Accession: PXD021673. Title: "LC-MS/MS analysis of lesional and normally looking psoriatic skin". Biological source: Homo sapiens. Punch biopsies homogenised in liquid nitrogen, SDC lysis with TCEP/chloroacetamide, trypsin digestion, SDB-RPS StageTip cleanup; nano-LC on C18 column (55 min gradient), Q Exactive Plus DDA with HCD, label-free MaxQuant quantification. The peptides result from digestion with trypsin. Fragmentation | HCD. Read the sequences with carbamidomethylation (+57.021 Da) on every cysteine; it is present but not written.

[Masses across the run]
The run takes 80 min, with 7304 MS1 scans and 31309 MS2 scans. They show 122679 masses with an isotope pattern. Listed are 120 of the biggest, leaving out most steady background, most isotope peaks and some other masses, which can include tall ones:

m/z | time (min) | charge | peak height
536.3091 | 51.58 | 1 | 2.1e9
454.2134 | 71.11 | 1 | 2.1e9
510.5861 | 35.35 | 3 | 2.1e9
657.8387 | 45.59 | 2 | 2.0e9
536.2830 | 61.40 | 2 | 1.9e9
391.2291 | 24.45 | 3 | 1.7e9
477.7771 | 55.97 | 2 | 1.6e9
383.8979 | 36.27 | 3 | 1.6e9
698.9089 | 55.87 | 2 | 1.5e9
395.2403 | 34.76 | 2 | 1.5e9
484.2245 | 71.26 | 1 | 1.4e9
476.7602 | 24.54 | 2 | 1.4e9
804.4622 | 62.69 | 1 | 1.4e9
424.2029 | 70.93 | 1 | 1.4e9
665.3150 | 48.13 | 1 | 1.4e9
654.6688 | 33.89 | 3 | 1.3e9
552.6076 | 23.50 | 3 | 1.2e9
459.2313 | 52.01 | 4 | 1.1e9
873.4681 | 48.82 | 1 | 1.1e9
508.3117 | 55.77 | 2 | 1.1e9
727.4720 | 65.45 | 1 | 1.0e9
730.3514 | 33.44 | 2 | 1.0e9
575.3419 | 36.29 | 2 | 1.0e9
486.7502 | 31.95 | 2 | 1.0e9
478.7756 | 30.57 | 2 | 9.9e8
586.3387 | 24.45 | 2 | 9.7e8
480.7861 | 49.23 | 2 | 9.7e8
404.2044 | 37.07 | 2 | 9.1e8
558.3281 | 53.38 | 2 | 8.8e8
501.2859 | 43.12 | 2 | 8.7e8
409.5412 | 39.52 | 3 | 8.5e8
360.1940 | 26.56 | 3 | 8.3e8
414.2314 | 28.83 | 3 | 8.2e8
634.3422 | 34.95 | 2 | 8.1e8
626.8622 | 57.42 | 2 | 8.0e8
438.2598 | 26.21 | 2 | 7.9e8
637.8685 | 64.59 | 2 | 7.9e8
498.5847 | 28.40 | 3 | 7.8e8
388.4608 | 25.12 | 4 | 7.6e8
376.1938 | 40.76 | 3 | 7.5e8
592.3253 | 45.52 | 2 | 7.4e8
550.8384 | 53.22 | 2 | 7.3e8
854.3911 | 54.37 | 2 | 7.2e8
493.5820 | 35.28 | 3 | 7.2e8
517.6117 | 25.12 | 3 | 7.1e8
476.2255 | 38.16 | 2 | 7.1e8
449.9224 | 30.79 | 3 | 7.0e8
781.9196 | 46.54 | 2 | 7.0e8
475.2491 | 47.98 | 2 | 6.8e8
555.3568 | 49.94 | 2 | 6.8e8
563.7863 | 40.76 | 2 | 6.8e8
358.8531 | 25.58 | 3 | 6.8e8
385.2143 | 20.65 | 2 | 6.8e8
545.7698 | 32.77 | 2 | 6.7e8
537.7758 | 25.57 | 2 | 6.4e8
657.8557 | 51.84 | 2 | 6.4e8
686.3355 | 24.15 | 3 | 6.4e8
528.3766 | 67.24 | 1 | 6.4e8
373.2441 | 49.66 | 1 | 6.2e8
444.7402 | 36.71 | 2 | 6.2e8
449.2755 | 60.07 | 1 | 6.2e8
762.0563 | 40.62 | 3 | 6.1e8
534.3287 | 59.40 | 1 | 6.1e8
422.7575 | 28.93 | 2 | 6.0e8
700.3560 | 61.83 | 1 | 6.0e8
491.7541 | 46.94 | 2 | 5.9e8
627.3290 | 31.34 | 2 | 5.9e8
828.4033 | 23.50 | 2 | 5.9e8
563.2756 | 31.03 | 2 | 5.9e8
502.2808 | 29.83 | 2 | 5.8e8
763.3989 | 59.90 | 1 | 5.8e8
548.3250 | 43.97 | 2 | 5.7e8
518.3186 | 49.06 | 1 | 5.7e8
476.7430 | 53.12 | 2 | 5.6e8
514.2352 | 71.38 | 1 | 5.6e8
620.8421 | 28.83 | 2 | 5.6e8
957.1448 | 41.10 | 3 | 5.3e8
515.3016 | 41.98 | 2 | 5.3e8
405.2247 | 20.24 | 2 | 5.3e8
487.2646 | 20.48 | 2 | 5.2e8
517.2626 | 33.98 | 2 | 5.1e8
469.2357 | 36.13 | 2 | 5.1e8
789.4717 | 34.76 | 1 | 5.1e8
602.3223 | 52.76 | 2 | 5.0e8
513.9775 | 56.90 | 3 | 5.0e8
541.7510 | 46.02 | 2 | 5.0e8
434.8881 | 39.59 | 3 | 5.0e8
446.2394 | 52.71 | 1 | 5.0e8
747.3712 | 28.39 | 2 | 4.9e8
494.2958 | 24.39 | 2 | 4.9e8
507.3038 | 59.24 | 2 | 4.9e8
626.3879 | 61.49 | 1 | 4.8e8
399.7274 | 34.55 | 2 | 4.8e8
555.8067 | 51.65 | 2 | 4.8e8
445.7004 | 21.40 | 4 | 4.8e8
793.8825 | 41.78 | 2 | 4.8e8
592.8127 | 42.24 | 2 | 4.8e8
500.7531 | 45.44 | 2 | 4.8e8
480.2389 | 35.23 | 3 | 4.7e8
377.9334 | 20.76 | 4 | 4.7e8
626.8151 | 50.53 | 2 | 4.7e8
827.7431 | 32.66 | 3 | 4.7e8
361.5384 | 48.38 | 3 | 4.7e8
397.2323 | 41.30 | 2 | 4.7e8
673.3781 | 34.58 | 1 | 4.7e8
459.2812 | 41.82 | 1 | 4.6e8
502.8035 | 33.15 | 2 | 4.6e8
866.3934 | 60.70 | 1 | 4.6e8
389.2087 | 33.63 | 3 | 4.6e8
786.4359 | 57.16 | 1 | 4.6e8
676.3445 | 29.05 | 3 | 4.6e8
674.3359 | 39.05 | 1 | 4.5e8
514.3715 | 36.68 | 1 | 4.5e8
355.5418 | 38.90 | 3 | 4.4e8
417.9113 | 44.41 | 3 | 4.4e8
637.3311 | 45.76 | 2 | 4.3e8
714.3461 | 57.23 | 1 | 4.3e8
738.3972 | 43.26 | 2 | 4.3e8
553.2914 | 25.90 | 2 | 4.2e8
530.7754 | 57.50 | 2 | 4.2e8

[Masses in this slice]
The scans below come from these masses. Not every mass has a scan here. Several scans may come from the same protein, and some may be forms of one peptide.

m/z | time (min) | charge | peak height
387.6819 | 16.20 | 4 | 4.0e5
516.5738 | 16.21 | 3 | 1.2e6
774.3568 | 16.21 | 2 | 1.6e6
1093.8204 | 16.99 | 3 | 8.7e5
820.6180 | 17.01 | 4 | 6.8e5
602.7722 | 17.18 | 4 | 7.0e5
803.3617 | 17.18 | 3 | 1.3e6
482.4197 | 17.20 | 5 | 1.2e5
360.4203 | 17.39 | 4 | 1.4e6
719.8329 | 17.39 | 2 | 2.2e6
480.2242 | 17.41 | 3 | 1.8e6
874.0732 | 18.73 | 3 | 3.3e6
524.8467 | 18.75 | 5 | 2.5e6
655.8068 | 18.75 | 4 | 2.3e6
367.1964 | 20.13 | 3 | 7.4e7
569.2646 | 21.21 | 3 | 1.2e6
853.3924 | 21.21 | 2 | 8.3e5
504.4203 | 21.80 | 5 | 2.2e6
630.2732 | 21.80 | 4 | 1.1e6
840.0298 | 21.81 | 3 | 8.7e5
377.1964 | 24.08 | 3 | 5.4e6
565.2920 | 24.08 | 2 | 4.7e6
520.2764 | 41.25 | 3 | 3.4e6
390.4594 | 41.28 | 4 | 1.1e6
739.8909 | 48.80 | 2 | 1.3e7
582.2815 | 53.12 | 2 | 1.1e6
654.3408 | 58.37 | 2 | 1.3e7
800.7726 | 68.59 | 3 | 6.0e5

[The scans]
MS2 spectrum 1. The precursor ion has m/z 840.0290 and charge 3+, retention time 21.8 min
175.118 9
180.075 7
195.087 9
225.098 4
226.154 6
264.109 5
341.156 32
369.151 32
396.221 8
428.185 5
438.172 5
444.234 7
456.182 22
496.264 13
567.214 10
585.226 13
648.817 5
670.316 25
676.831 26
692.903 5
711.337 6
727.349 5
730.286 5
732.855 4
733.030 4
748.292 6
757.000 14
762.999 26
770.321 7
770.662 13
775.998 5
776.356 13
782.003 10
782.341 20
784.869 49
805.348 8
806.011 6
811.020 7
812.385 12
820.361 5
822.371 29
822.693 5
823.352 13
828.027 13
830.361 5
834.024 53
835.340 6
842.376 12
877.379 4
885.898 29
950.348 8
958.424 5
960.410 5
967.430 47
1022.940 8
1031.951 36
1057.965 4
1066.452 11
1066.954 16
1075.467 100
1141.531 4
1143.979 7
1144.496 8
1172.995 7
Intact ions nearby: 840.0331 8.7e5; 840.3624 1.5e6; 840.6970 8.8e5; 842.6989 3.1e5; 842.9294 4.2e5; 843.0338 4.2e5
Assignments: 175.118 = y1 +R, 496.264 = y4 +PHS, 676.831 = y12++, 784.869 = y14++ +SE, 842.376 = y15++ +D, 885.898 = y16++ +S, 967.430 = y17++ +Y, 1031.951 = y18++ +E, 1075.467 = y19++ +S, 762.999 = y20+++ +H, 782.003 = y21+++ +G, 811.020 = y22+++ +S, 369.151 = b4, 456.182 = b5 +S, 585.226 = b6 +E, 748.292 = b7 +Y, 950.348 = b9 +SD, 776.356 = y14-NH3++, 877.379 = y16-NH3++, 958.424 = y17-H2O++, 1022.940 = y18-H2O++, 1066.452 = y19-H2O++, 1066.954 = y19-NH3++, 438.172 = b5-H2O, 567.214 = b6-H2O, 341.156 = a4, 428.185 = a5, 834.024 = p-H2O+++, 195.087 = internal GH, 225.098 = internal HS, 782.341 = y21+++ isotope
Peptide: SSGHSEYSDSEGHSGFSQRPHSR - highly likely

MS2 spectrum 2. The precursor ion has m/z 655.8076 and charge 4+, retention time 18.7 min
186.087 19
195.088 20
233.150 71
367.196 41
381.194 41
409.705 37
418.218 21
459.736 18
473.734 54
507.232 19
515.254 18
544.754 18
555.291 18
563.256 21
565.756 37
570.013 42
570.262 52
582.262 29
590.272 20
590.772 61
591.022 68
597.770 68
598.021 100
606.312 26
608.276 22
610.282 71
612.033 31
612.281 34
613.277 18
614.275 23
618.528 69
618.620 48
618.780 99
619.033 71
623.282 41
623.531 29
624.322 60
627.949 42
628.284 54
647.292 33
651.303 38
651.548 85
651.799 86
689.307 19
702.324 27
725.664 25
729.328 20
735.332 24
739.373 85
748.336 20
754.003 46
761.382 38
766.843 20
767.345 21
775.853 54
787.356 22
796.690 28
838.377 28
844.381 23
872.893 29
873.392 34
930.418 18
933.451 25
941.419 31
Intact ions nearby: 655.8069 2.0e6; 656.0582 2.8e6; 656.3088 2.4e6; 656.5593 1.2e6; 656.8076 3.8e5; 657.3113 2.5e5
Assignments: 233.150 = y2 +TI, 555.291 = y5 +HGQ, 739.373 = y7 +PS, 933.451 = y9 +GH, 787.356 = y15++, 930.418 = y18++ +GQT, 624.322 = b5, 761.382 = b6 +H, 381.194 = b6++, 409.705 = b7++ +G, 473.734 = b8++ +Q, 610.282 = b11++ +TGD, 775.853 = b14++ +TTE, 844.381 = b15++ +H, 563.256 = b15+++, 872.893 = b16++ +G, 582.262 = b16+++, 941.419 = b17++ +H, 627.949 = b17+++, 689.307 = b19+++ +PS, 754.003 = b21+++ +HG, 796.690 = b22+++ +Q, 606.312 = b5-H2O, 515.254 = b9-H2O++, 651.799 = b12-H2O++, 702.324 = b13-H2O++, 766.843 = b14-H2O++, 767.345 = b14-NH3++, 651.303 = p-H2O++++, 651.548 = p-NH3++++, 186.087 = internal GQ, 195.088 = internal HG, 507.232 = internal PSHGQ, 608.276 = internal PSHGQT, 628.284 = b17+++ isotope, 873.392 = b16++ isotope
Peptide: RHQTTHGQTGDTTEHGHPSHGQTI - almost certain

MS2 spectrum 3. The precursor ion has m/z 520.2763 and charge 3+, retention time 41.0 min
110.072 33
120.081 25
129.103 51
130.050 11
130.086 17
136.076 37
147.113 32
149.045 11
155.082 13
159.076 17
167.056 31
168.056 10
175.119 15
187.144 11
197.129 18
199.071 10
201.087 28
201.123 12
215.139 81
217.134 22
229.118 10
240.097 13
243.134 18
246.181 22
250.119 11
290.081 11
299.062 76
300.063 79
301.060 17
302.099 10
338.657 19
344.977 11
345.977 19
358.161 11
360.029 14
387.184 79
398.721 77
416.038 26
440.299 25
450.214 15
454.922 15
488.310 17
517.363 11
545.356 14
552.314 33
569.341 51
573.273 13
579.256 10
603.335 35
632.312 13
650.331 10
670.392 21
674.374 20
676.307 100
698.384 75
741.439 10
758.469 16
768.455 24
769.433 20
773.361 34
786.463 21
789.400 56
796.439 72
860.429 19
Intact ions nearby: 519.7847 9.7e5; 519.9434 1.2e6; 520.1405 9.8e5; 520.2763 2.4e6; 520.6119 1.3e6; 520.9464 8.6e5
Assignments: 175.119 = y1 +R, 450.214 = y4 +SMG, 579.256 = y5 +E, 676.307 = y6 +P, 338.657 = y6++, 773.361 = y7 +P, 387.184 = y7++, 545.356 = b4, 786.463 = b7 +PGS, 768.455 = b7-H2O, 769.433 = b7-NH3, 517.363 = a4, 758.469 = a7, 120.081 = imm(F)
Peptide: RFKIPGSPPESMGR - highly likely

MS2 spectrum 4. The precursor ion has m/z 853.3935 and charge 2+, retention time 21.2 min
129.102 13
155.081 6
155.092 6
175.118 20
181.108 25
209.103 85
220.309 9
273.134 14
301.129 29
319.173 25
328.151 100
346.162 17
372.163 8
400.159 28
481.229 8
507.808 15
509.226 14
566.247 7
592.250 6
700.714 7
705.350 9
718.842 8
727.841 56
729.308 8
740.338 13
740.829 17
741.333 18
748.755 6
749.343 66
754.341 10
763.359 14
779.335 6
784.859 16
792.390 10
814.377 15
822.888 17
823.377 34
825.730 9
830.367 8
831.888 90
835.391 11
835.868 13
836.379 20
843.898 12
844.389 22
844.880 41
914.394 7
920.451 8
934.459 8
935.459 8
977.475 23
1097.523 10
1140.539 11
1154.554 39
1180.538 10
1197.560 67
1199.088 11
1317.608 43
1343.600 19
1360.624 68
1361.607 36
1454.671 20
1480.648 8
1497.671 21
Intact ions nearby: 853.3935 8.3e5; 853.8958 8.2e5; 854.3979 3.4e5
Assignments: 175.118 = y1 +R, 319.173 = y3 +GS, 792.390 = y7, 920.451 = y8 +Q, 977.475 = y9 +G, 1140.539 = y10 +Y, 1197.560 = y11 +G, 1360.624 = y12 +Y, 1497.671 = y13 +H, 749.343 = y13++, 784.859 = y14++ +A, 209.103 = b2 +HA, 346.162 = b3 +H, 509.226 = b4 +Y, 566.247 = b5 +G, 729.308 = b6 +Y, 914.394 = b8 +GQ, 1180.538 = y11-NH3, 1343.600 = y12-NH3, 1480.648 = y13-NH3, 740.338 = y13-H2O++, 740.829 = y13-NH3++, 328.151 = b3-H2O, 181.108 = a2, 481.229 = a4, 844.389 = p-H2O++, 844.880 = p-NH3++, 273.134 = internal HY-CO, 301.129 = internal HY, 741.333 = y13-NH3++ isotope
Peptide: HAHYGYGQSTQR(+0.98)GSR - almost certain

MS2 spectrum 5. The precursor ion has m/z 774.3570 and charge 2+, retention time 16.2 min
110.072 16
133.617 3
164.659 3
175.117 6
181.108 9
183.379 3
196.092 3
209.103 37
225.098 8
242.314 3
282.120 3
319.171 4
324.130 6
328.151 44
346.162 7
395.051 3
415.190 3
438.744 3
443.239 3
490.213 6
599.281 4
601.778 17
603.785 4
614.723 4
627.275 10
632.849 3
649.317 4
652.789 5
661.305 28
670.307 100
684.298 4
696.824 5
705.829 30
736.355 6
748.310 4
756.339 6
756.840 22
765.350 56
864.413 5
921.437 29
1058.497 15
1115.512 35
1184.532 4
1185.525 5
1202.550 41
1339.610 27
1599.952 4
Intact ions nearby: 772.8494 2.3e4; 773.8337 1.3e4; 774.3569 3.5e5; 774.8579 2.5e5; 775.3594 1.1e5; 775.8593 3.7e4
Assignments: 175.117 = y1 +R, 319.171 = y3 +GS, 649.317 = y6 +TQT, 736.355 = y7 +S, 864.413 = y8 +Q, 921.437 = y9 +G, 1058.497 = y10 +H, 1115.512 = y11 +G, 1202.550 = y12 +S, 601.778 = y12++, 1339.610 = y13 +H, 670.307 = y13++, 705.829 = y14++ +A, 209.103 = b2 +HA, 346.162 = b3 +H, 490.213 = b5 +SG, 627.275 = b6 +H, 684.298 = b7 +G, 1184.532 = y12-H2O, 1185.525 = y12-NH3, 661.305 = y13-H2O++, 696.824 = y14-H2O++, 328.151 = b3-H2O, 415.190 = b4-H2O, 181.108 = a2, 599.281 = a6, 765.350 = p-H2O++, 225.098 = internal HS, 282.120 = internal HSG, 110.072 = imm(H)
Peptide: HAHSGHGQSTQTGSR - almost certain

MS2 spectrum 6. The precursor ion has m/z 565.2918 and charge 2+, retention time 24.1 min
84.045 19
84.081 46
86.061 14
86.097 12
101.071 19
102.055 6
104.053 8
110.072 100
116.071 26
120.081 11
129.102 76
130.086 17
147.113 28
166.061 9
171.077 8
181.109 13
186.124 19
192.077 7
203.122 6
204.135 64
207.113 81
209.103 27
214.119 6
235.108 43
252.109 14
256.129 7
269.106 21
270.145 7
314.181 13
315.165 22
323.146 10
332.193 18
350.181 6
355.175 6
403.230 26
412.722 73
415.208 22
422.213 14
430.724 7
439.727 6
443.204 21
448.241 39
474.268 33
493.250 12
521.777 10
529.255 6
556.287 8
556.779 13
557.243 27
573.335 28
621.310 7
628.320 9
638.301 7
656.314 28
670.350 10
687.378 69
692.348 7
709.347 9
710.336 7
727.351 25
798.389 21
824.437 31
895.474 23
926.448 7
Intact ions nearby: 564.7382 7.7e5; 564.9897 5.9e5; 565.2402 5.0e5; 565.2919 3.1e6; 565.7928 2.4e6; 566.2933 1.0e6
Assignments: 147.113 = y1 +K, 204.135 = y2 +G, 332.193 = y3 +Q, 403.230 = y4 +A, 474.268 = y5 +A, 573.335 = y6 +V, 687.378 = y7 +N, 824.437 = y8 +H, 412.722 = y8++, 895.474 = y9 +A, 448.241 = y9++, 521.777 = y10++ +F, 235.108 = b2 +SF, 443.204 = b4 +AH, 557.243 = b5 +N, 656.314 = b6 +V, 727.351 = b7 +A, 798.389 = b8 +A, 926.448 = b9 +Q, 129.102 = y1-H2O, 130.086 = y1-NH3, 186.124 = y2-H2O, 314.181 = y3-H2O, 315.165 = y3-NH3, 670.350 = y7-NH3, 439.727 = y9-NH3++, 638.301 = b6-H2O, 709.347 = b7-H2O, 355.175 = b7-H2O++, 207.113 = a2, 415.208 = a4, 529.255 = a5, 628.320 = a6, 556.287 = p-H2O++, 556.779 = p-NH3++, 181.109 = internal AH-CO, 209.103 = internal AH, 214.119 = internal NV, 252.109 = internal HN, 323.146 = internal AHN, 422.213 = internal AHNV, 84.045 = imm(Q-NH3), 84.081 = imm(K-NH3), 101.071 = imm(Q), 110.072 = imm(H), 120.081 = imm(F)
Peptide: SFAHNVAAQGK - almost certain

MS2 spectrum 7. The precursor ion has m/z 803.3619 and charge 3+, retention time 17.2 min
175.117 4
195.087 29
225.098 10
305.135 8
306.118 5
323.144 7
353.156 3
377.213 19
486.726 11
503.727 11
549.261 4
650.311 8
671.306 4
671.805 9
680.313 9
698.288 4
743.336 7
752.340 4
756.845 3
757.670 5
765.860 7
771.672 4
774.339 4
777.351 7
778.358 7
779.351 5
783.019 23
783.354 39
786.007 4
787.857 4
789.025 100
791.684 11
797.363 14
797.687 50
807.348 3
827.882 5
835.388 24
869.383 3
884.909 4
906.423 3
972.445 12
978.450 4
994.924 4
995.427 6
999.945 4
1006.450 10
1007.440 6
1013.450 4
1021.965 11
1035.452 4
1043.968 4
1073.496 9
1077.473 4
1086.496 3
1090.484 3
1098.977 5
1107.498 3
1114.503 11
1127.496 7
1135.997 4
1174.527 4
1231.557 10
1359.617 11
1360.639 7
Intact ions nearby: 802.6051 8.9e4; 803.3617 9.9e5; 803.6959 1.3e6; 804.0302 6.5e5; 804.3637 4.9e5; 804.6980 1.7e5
Assignments: 175.117 = y1 +R, 377.213 = y3 +TT, 549.261 = y5 +GD, 650.311 = y6 +T, 778.358 = y7 +Q, 835.388 = y8 +G, 972.445 = y9 +H, 486.726 = y9++, 1073.496 = y10 +T, 1174.527 = y11 +T, 1231.557 = y12 +G, 1359.617 = y13 +Q, 680.313 = y13++, 999.945 = y20++, 1107.498 = y22++ +QS, 1135.997 = y23++ +G, 757.670 = y23+++, 195.087 = b2 +HG, 323.144 = b3 +Q, 698.288 = b8, 671.306 = y13-H2O++, 671.805 = y13-NH3++, 1098.977 = y22-NH3++, 1127.496 = y23-NH3++, 305.135 = b3-H2O, 306.118 = b3-NH3, 225.098 = b5-H2O++, 807.348 = b17-NH3++, 1007.440 = b21-H2O++, 797.363 = p-H2O+++, 797.687 = p-NH3+++
Peptide: HGQSGSSGHGR(+0.98)QGTTHGQTGDTTR - highly likely

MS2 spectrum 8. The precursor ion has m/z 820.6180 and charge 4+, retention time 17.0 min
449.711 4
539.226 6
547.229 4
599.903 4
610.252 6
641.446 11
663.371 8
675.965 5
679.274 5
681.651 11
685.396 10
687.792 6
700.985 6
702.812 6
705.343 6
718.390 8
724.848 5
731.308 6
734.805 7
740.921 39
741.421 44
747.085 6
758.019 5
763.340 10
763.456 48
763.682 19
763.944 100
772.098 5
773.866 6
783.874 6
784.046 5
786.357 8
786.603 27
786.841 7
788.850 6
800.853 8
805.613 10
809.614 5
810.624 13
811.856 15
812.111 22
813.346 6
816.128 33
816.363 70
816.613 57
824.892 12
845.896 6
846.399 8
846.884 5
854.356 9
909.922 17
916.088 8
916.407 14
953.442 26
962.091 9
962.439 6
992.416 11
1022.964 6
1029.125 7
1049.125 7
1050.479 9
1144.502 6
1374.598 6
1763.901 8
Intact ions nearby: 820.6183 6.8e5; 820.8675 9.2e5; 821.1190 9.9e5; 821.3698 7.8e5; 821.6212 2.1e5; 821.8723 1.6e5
Assignments: 705.343 = y14++, 773.866 = y15++ +H, 845.896 = y17++ +SG, 909.922 = y18++ +Q, 953.442 = y19++ +S, 681.651 = y20+++ +H, 1050.479 = y21++ +G, 763.340 = y23+++ +TS, 916.088 = y28+++, 1029.125 = y31+++ +TTH, 772.098 = y31++++, 786.357 = y32++++ +G, 992.416 = b10, 547.229 = b11++ +T, 687.792 = b14++ +SGH, 731.308 = b15++ +S, 610.252 = b13-H2O++, 679.274 = b14-NH3++, 816.363 = p-NH3++++, 763.682 = y23+++ isotope, 786.603 = y32++++ isotope, 816.613 = p-NH3++++ isotope, 846.399 = y17++ isotope
Peptide: HGTTHGQTGDTSGHSQSGHGQSTQSGSSTTGRR - highly likely

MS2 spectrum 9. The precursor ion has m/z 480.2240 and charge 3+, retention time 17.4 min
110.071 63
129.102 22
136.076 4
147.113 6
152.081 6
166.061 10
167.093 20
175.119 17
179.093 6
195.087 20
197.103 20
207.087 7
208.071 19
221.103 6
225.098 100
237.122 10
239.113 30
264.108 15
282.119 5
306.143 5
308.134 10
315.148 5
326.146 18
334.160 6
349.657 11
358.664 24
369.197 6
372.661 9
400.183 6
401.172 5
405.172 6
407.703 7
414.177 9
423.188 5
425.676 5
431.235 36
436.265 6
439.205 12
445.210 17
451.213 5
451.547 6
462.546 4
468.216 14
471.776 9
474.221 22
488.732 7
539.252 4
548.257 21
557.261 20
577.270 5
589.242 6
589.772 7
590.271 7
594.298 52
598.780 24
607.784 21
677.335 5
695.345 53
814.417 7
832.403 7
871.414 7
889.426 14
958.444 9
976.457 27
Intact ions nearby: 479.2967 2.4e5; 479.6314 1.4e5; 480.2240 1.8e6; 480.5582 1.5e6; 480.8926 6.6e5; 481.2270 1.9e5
Assignments: 175.119 = y1 +R, 431.235 = y4 +GQA, 594.298 = y5 +Y, 695.345 = y6 +T, 832.403 = y7 +H, 889.426 = y8 +G, 976.457 = y9 +S, 488.732 = y9++, 557.261 = y10++ +H, 607.784 = y11++ +T, 451.213 = y12+++ +H, 225.098 = b2 +SH, 326.146 = b3 +T, 372.661 = b7++, 423.188 = b8++ +T, 577.270 = y5-NH3, 677.335 = y6-H2O, 407.703 = y7-H2O++, 871.414 = y8-H2O, 958.444 = y9-H2O, 548.257 = y10-H2O++, 598.780 = y11-H2O++, 207.087 = b2-H2O, 308.134 = b3-H2O, 589.242 = b6-H2O, 414.177 = b8-H2O++, 197.103 = a2, 474.221 = p-H2O+++, 167.093 = internal GH-CO, 195.087 = internal GH, 221.103 = internal HT-H2O, 239.113 = internal HT, 264.108 = internal HSG-H2O, 282.119 = internal HSG, 110.071 = imm(H), 136.076 = imm(Y), 451.547 = y12+++ isotope
Peptide: SHTHSGHTYGQAR - almost certain

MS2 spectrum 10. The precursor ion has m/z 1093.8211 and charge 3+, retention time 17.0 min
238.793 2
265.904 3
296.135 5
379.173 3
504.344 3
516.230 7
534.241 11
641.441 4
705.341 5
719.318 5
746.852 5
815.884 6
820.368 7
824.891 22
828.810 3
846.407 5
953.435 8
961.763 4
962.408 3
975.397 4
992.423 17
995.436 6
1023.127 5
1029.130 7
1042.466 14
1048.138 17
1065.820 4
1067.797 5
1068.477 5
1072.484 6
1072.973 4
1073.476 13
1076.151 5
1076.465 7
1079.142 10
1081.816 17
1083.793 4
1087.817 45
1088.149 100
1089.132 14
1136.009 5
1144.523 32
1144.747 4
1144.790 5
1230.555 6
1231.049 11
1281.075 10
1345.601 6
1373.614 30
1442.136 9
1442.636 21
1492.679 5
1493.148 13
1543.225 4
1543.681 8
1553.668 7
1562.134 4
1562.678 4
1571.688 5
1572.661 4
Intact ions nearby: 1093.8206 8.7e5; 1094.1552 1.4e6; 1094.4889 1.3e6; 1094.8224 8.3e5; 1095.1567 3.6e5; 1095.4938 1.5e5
The same neutral mass as scan 8, in a different charge state and at about the same time. Recurring here: scan 8's b10, y14++, y19++ and y31+++.
Assignments: 705.341 = y14++, 953.435 = y19++, 1144.523 = y23++, 1230.555 = y25++ +GD, 1281.075 = y26++ +T, 1373.614 = y28++ +GQ, 1442.136 = y29++ +H, 1492.679 = y30++ +T, 1029.130 = y31+++ +T, 1571.688 = y32++ +G, 1048.138 = y32+++, 296.135 = b3 +HGT, 534.241 = b5 +TH, 719.318 = b7 +GQ, 820.368 = b8 +T, 992.423 = b10 +GD, 1136.009 = y23-NH3++, 1562.678 = y32-H2O++, 379.173 = b4-H2O, 516.230 = b5-H2O, 975.397 = b10-NH3, 1572.661 = b16-NH3, 1087.817 = p-H2O+++, 1088.149 = p-NH3+++, 1231.049 = y25++ isotope, 1442.636 = y29++ isotope
Peptide: HGTTHGQTGDTSGHSQSGHGQSTQSGSSTTGRR - highly likely

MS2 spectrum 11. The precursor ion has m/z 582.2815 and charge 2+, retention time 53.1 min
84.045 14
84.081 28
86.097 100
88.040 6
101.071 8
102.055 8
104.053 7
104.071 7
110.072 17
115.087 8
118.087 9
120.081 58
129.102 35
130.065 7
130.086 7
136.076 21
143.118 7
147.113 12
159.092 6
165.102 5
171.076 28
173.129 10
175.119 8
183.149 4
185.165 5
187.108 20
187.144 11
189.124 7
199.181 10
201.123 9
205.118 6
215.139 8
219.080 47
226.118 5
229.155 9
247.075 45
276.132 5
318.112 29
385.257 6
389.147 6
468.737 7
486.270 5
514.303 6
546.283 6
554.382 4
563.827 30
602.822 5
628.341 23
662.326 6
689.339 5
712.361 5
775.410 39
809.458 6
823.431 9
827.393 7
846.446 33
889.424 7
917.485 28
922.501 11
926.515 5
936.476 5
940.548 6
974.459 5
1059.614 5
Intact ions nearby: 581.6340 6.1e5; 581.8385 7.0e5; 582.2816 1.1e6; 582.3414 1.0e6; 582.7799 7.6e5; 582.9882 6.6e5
Assignments: 229.155 = y2 +PI, 385.257 = y3 +R, 514.303 = y4 +E, 628.341 = y5 +N, 775.410 = y6 +F, 846.446 = y7 +A, 917.485 = y8 +A, 247.075 = b2 +DM, 318.112 = b3 +A, 389.147 = b4 +A, 88.040 = a1, 219.080 = a2, 84.045 = imm(E-H2O), 86.097 = imm(L/I), 102.055 = imm(E), 104.053 = imm(M), 120.081 = imm(F)
Peptide: DMAAFNERPI - almost certain

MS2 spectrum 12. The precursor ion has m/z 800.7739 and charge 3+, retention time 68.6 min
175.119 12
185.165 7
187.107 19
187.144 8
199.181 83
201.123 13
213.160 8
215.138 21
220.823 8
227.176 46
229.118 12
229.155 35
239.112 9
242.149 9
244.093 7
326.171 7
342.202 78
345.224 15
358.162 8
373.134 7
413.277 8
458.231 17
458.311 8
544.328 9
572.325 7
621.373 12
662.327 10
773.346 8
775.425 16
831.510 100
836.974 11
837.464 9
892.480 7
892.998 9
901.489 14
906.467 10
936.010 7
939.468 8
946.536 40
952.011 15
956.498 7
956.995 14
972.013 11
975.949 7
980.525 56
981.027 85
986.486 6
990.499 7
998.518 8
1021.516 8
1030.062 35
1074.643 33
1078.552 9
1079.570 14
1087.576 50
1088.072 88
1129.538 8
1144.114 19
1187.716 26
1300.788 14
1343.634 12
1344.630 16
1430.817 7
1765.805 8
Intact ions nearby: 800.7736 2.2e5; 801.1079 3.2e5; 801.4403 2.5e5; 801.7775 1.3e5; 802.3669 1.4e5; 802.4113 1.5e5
Assignments: 175.119 = y1 +R, 345.224 = y3 +GL, 458.311 = y4 +I, 621.373 = y5 +Y, 831.510 = y7 +PL, 946.536 = y8 +D, 1074.643 = y9 +K, 1187.716 = y10 +L, 1300.788 = y11 +L, 836.974 = y14++ +NEE, 901.489 = y15++ +E, 952.011 = y16++ +T, 980.525 = y17++ +G, 1030.062 = y18++ +V, 1087.576 = y19++ +D, 1144.114 = y20++ +L, 227.176 = b2 +IL, 342.202 = b3 +D, 972.013 = b17++, 892.480 = y15-H2O++, 1078.552 = y19-H2O++, 199.181 = a2, 201.123 = internal LD-CO, 229.118 = internal LD, 244.093 = internal EN, 326.171 = internal DPL, 373.134 = internal ENE, 981.027 = y17++ isotope, 1088.072 = y19++ isotope
Peptide: ILDVGTENEELLKDPLYIGLR - almost certain

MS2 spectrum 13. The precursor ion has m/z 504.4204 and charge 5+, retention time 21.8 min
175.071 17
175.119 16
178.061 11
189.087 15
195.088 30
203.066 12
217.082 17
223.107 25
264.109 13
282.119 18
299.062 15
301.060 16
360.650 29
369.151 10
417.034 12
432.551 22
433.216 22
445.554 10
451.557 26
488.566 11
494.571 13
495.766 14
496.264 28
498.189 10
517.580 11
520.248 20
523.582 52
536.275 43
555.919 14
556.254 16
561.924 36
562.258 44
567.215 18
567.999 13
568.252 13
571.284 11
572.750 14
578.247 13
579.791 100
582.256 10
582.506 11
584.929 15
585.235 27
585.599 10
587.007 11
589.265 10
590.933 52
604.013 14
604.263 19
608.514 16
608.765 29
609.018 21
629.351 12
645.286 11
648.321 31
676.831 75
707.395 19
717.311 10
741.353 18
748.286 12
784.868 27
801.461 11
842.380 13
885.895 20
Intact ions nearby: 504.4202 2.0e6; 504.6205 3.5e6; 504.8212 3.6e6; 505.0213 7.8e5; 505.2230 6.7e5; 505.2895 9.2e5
The same neutral mass as scan 1, at another charge and at about the same time. Recurring here: that scan's b4, b7, y1, y4, y12++, y14++, y15++ and y16++.
Assignments: 175.119 = y1 +R, 496.264 = y4 +PHS, 536.275 = y9++, 579.791 = y10++ +S, 648.321 = y11++ +H, 432.551 = y11+++, 676.831 = y12++ +G, 451.557 = y12+++, 741.353 = y13++ +E, 494.571 = y13+++, 784.868 = y14++ +S, 523.582 = y14+++, 842.380 = y15++ +D, 561.924 = y15+++, 885.895 = y16++ +S, 590.933 = y16+++, 645.286 = y17+++ +Y, 717.311 = y19+++ +SE, 175.071 = b2 +SS, 369.151 = b4 +GH, 748.286 = b7 +SEY, 567.215 = b6-H2O, 189.087 = internal SE-CO, 195.088 = internal GH, 203.066 = internal SD, 217.082 = internal SE, 264.109 = internal SGH-H2O, 282.119 = internal SGH, 562.258 = y15+++ isotope
Peptide: SSGHSEYSDSEGHSGFSQRPHSR - almost certain

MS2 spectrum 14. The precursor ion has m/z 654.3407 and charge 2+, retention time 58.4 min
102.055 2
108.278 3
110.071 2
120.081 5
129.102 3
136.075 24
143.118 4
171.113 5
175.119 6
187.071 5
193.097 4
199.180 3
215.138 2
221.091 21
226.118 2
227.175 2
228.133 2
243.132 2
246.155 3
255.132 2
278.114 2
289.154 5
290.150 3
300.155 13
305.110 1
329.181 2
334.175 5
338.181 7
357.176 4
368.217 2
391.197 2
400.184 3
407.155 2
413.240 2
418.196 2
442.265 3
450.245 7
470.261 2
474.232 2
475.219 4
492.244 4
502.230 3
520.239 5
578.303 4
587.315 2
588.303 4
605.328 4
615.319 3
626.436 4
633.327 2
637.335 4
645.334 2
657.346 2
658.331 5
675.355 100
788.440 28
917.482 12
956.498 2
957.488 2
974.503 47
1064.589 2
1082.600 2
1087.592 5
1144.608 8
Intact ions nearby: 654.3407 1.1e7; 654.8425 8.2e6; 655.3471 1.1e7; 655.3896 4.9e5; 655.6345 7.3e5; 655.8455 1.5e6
Assignments: 175.119 = y1 +R, 246.155 = y2 +A, 450.245 = y4 +GF, 578.303 = y5 +Q, 675.355 = y6 +P, 338.181 = y6++, 788.440 = y7 +L, 917.482 = y8 +E, 974.503 = y9 +G, 1087.592 = y10 +L, 1144.608 = y11 +G, 221.091 = b2 +YG, 334.175 = b3 +L, 391.197 = b4 +G, 520.239 = b5 +E, 633.327 = b6 +L, 658.331 = y6-NH3, 956.498 = y9-H2O, 502.230 = b5-H2O, 615.319 = b6-H2O, 193.097 = a2, 492.244 = a5, 605.328 = a6, 645.334 = p-H2O++, 143.118 = internal GL-CO, 171.113 = internal GL, 187.071 = internal GE, 215.138 = internal EL-CO, 226.118 = internal PQ, 228.133 = internal GLG, 243.132 = internal EL, 300.155 = internal LGE, 357.176 = internal GLGE, 413.240 = internal LGEL, 102.055 = imm(E), 120.081 = imm(F), 136.075 = imm(Y)
Peptide: YGLGELPQGFAR - almost certain

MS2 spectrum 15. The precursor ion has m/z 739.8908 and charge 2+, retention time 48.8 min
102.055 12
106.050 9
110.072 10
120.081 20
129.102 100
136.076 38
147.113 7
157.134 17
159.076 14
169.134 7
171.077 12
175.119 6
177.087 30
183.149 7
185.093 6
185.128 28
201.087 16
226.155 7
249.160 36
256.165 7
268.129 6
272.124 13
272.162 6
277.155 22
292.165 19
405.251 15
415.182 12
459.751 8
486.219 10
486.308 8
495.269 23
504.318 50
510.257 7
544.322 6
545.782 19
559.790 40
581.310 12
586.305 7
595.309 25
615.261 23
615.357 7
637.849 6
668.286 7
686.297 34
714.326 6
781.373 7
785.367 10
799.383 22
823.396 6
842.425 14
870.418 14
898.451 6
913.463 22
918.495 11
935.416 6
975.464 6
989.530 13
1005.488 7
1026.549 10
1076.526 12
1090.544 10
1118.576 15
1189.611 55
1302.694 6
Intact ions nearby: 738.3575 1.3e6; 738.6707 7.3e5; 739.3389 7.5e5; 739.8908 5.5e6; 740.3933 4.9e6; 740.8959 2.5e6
Assignments: 106.050 = y1 +S, 177.087 = y2 +A, 975.464 = y10, 277.155 = b2 +IY, 405.251 = b3 +K, 504.318 = b4 +V, 918.495 = b8, 459.751 = b8++, 989.530 = b9 +A, 495.269 = b9++, 1118.576 = b10 +E, 559.790 = b10++, 1189.611 = b11 +A, 595.309 = b11++, 1302.694 = b12 +L, 159.076 = y2-H2O, 272.162 = y3-H2O, 486.308 = b4-H2O, 586.305 = b11-H2O++, 249.160 = a2, 157.134 = internal AL-CO, 185.093 = internal PS, 185.128 = internal AL, 201.087 = internal EA, 256.165 = internal ALA, 272.124 = internal AEA, 292.165 = internal YK, 415.182 = internal PSTE, 486.219 = internal PSTEA, 615.261 = internal PSTEAE, 102.055 = imm(E), 136.076 = imm(Y)
Peptide: IYKVPSTEAEALAS - almost certain

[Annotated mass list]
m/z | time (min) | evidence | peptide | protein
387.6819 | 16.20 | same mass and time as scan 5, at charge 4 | HAHSGHGQSTQTGSR | FLG2
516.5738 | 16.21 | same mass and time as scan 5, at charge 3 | HAHSGHGQSTQTGSR | FLG2
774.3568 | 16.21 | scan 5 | HAHSGHGQSTQTGSR | FLG2
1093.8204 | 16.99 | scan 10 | HGTTHGQTGDTSGHSQSGHGQSTQSGSSTTGRR | FLG2
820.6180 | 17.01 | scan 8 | HGTTHGQTGDTSGHSQSGHGQSTQSGSSTTGRR | FLG2
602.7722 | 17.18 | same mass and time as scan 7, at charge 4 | HGQSGSSGHGR(+0.98)QGTTHGQTGDTTR | FLG2
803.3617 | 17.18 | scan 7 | HGQSGSSGHGR(+0.98)QGTTHGQTGDTTR | FLG2
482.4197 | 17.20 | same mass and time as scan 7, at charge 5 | HGQSGSSGHGR(+0.98)QGTTHGQTGDTTR | FLG2
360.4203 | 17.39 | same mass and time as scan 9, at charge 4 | SHTHSGHTYGQAR | FLG2
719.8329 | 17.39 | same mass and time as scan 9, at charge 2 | SHTHSGHTYGQAR | FLG2
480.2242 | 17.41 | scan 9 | SHTHSGHTYGQAR | FLG2
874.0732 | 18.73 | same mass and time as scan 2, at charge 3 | RHQTTHGQTGDTTEHGHPSHGQTI | FLG2
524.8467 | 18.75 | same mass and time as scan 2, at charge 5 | RHQTTHGQTGDTTEHGHPSHGQTI | FLG2
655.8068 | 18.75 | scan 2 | RHQTTHGQTGDTTEHGHPSHGQTI | FLG2
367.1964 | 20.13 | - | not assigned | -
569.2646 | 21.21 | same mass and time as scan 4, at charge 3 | HAHYGYGQSTQR(+0.98)GSR | FLG2
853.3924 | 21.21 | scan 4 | HAHYGYGQSTQR(+0.98)GSR | FLG2
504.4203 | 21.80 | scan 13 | SSGHSEYSDSEGHSGFSQRPHSR | FLG2
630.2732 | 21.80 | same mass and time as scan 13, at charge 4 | SSGHSEYSDSEGHSGFSQRPHSR | FLG2
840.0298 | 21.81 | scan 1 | SSGHSEYSDSEGHSGFSQRPHSR | FLG2
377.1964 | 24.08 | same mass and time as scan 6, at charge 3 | SFAHNVAAQGK | GDI2
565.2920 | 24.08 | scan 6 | SFAHNVAAQGK | GDI2
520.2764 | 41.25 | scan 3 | RFKIPGSPPESMGR | GDI2
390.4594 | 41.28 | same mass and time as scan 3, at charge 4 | RFKIPGSPPESMGR | GDI2
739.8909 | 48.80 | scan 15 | IYKVPSTEAEALAS | GDI2
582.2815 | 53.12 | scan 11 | DMAAFNERPI | ME1
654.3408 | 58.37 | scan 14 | YGLGELPQGFAR | GDI2 (or a close relative)
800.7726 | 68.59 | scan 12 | ILDVGTENEELLKDPLYIGLR | ME1

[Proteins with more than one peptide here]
- Scans 1, 2, 4, 5, 7, 8, 9, 10 and 13: 7 peptides of Filaggrin-2 (FLG2, Q5D862). These scans cover residues 1780-1794, 1800-1822, 1844-1876, 1918-1941, 2118-2130 and 2208-2246 of its 2391 residues.
- Scans 3, 6, 14 and 15: 4 peptides of Rab GDP dissociation inhibitor beta (GDI2, P50395). These scans cover residues 55-68, 116-129, 229-240 and 338-348 of its 445 residues. 1 of the peptides could also come from a close relative.
- Scans 11 and 12: 2 peptides of NADP-dependent malic enzyme (ME1, P48163). These scans cover residues 192-212 and 393-402 of its 572 residues.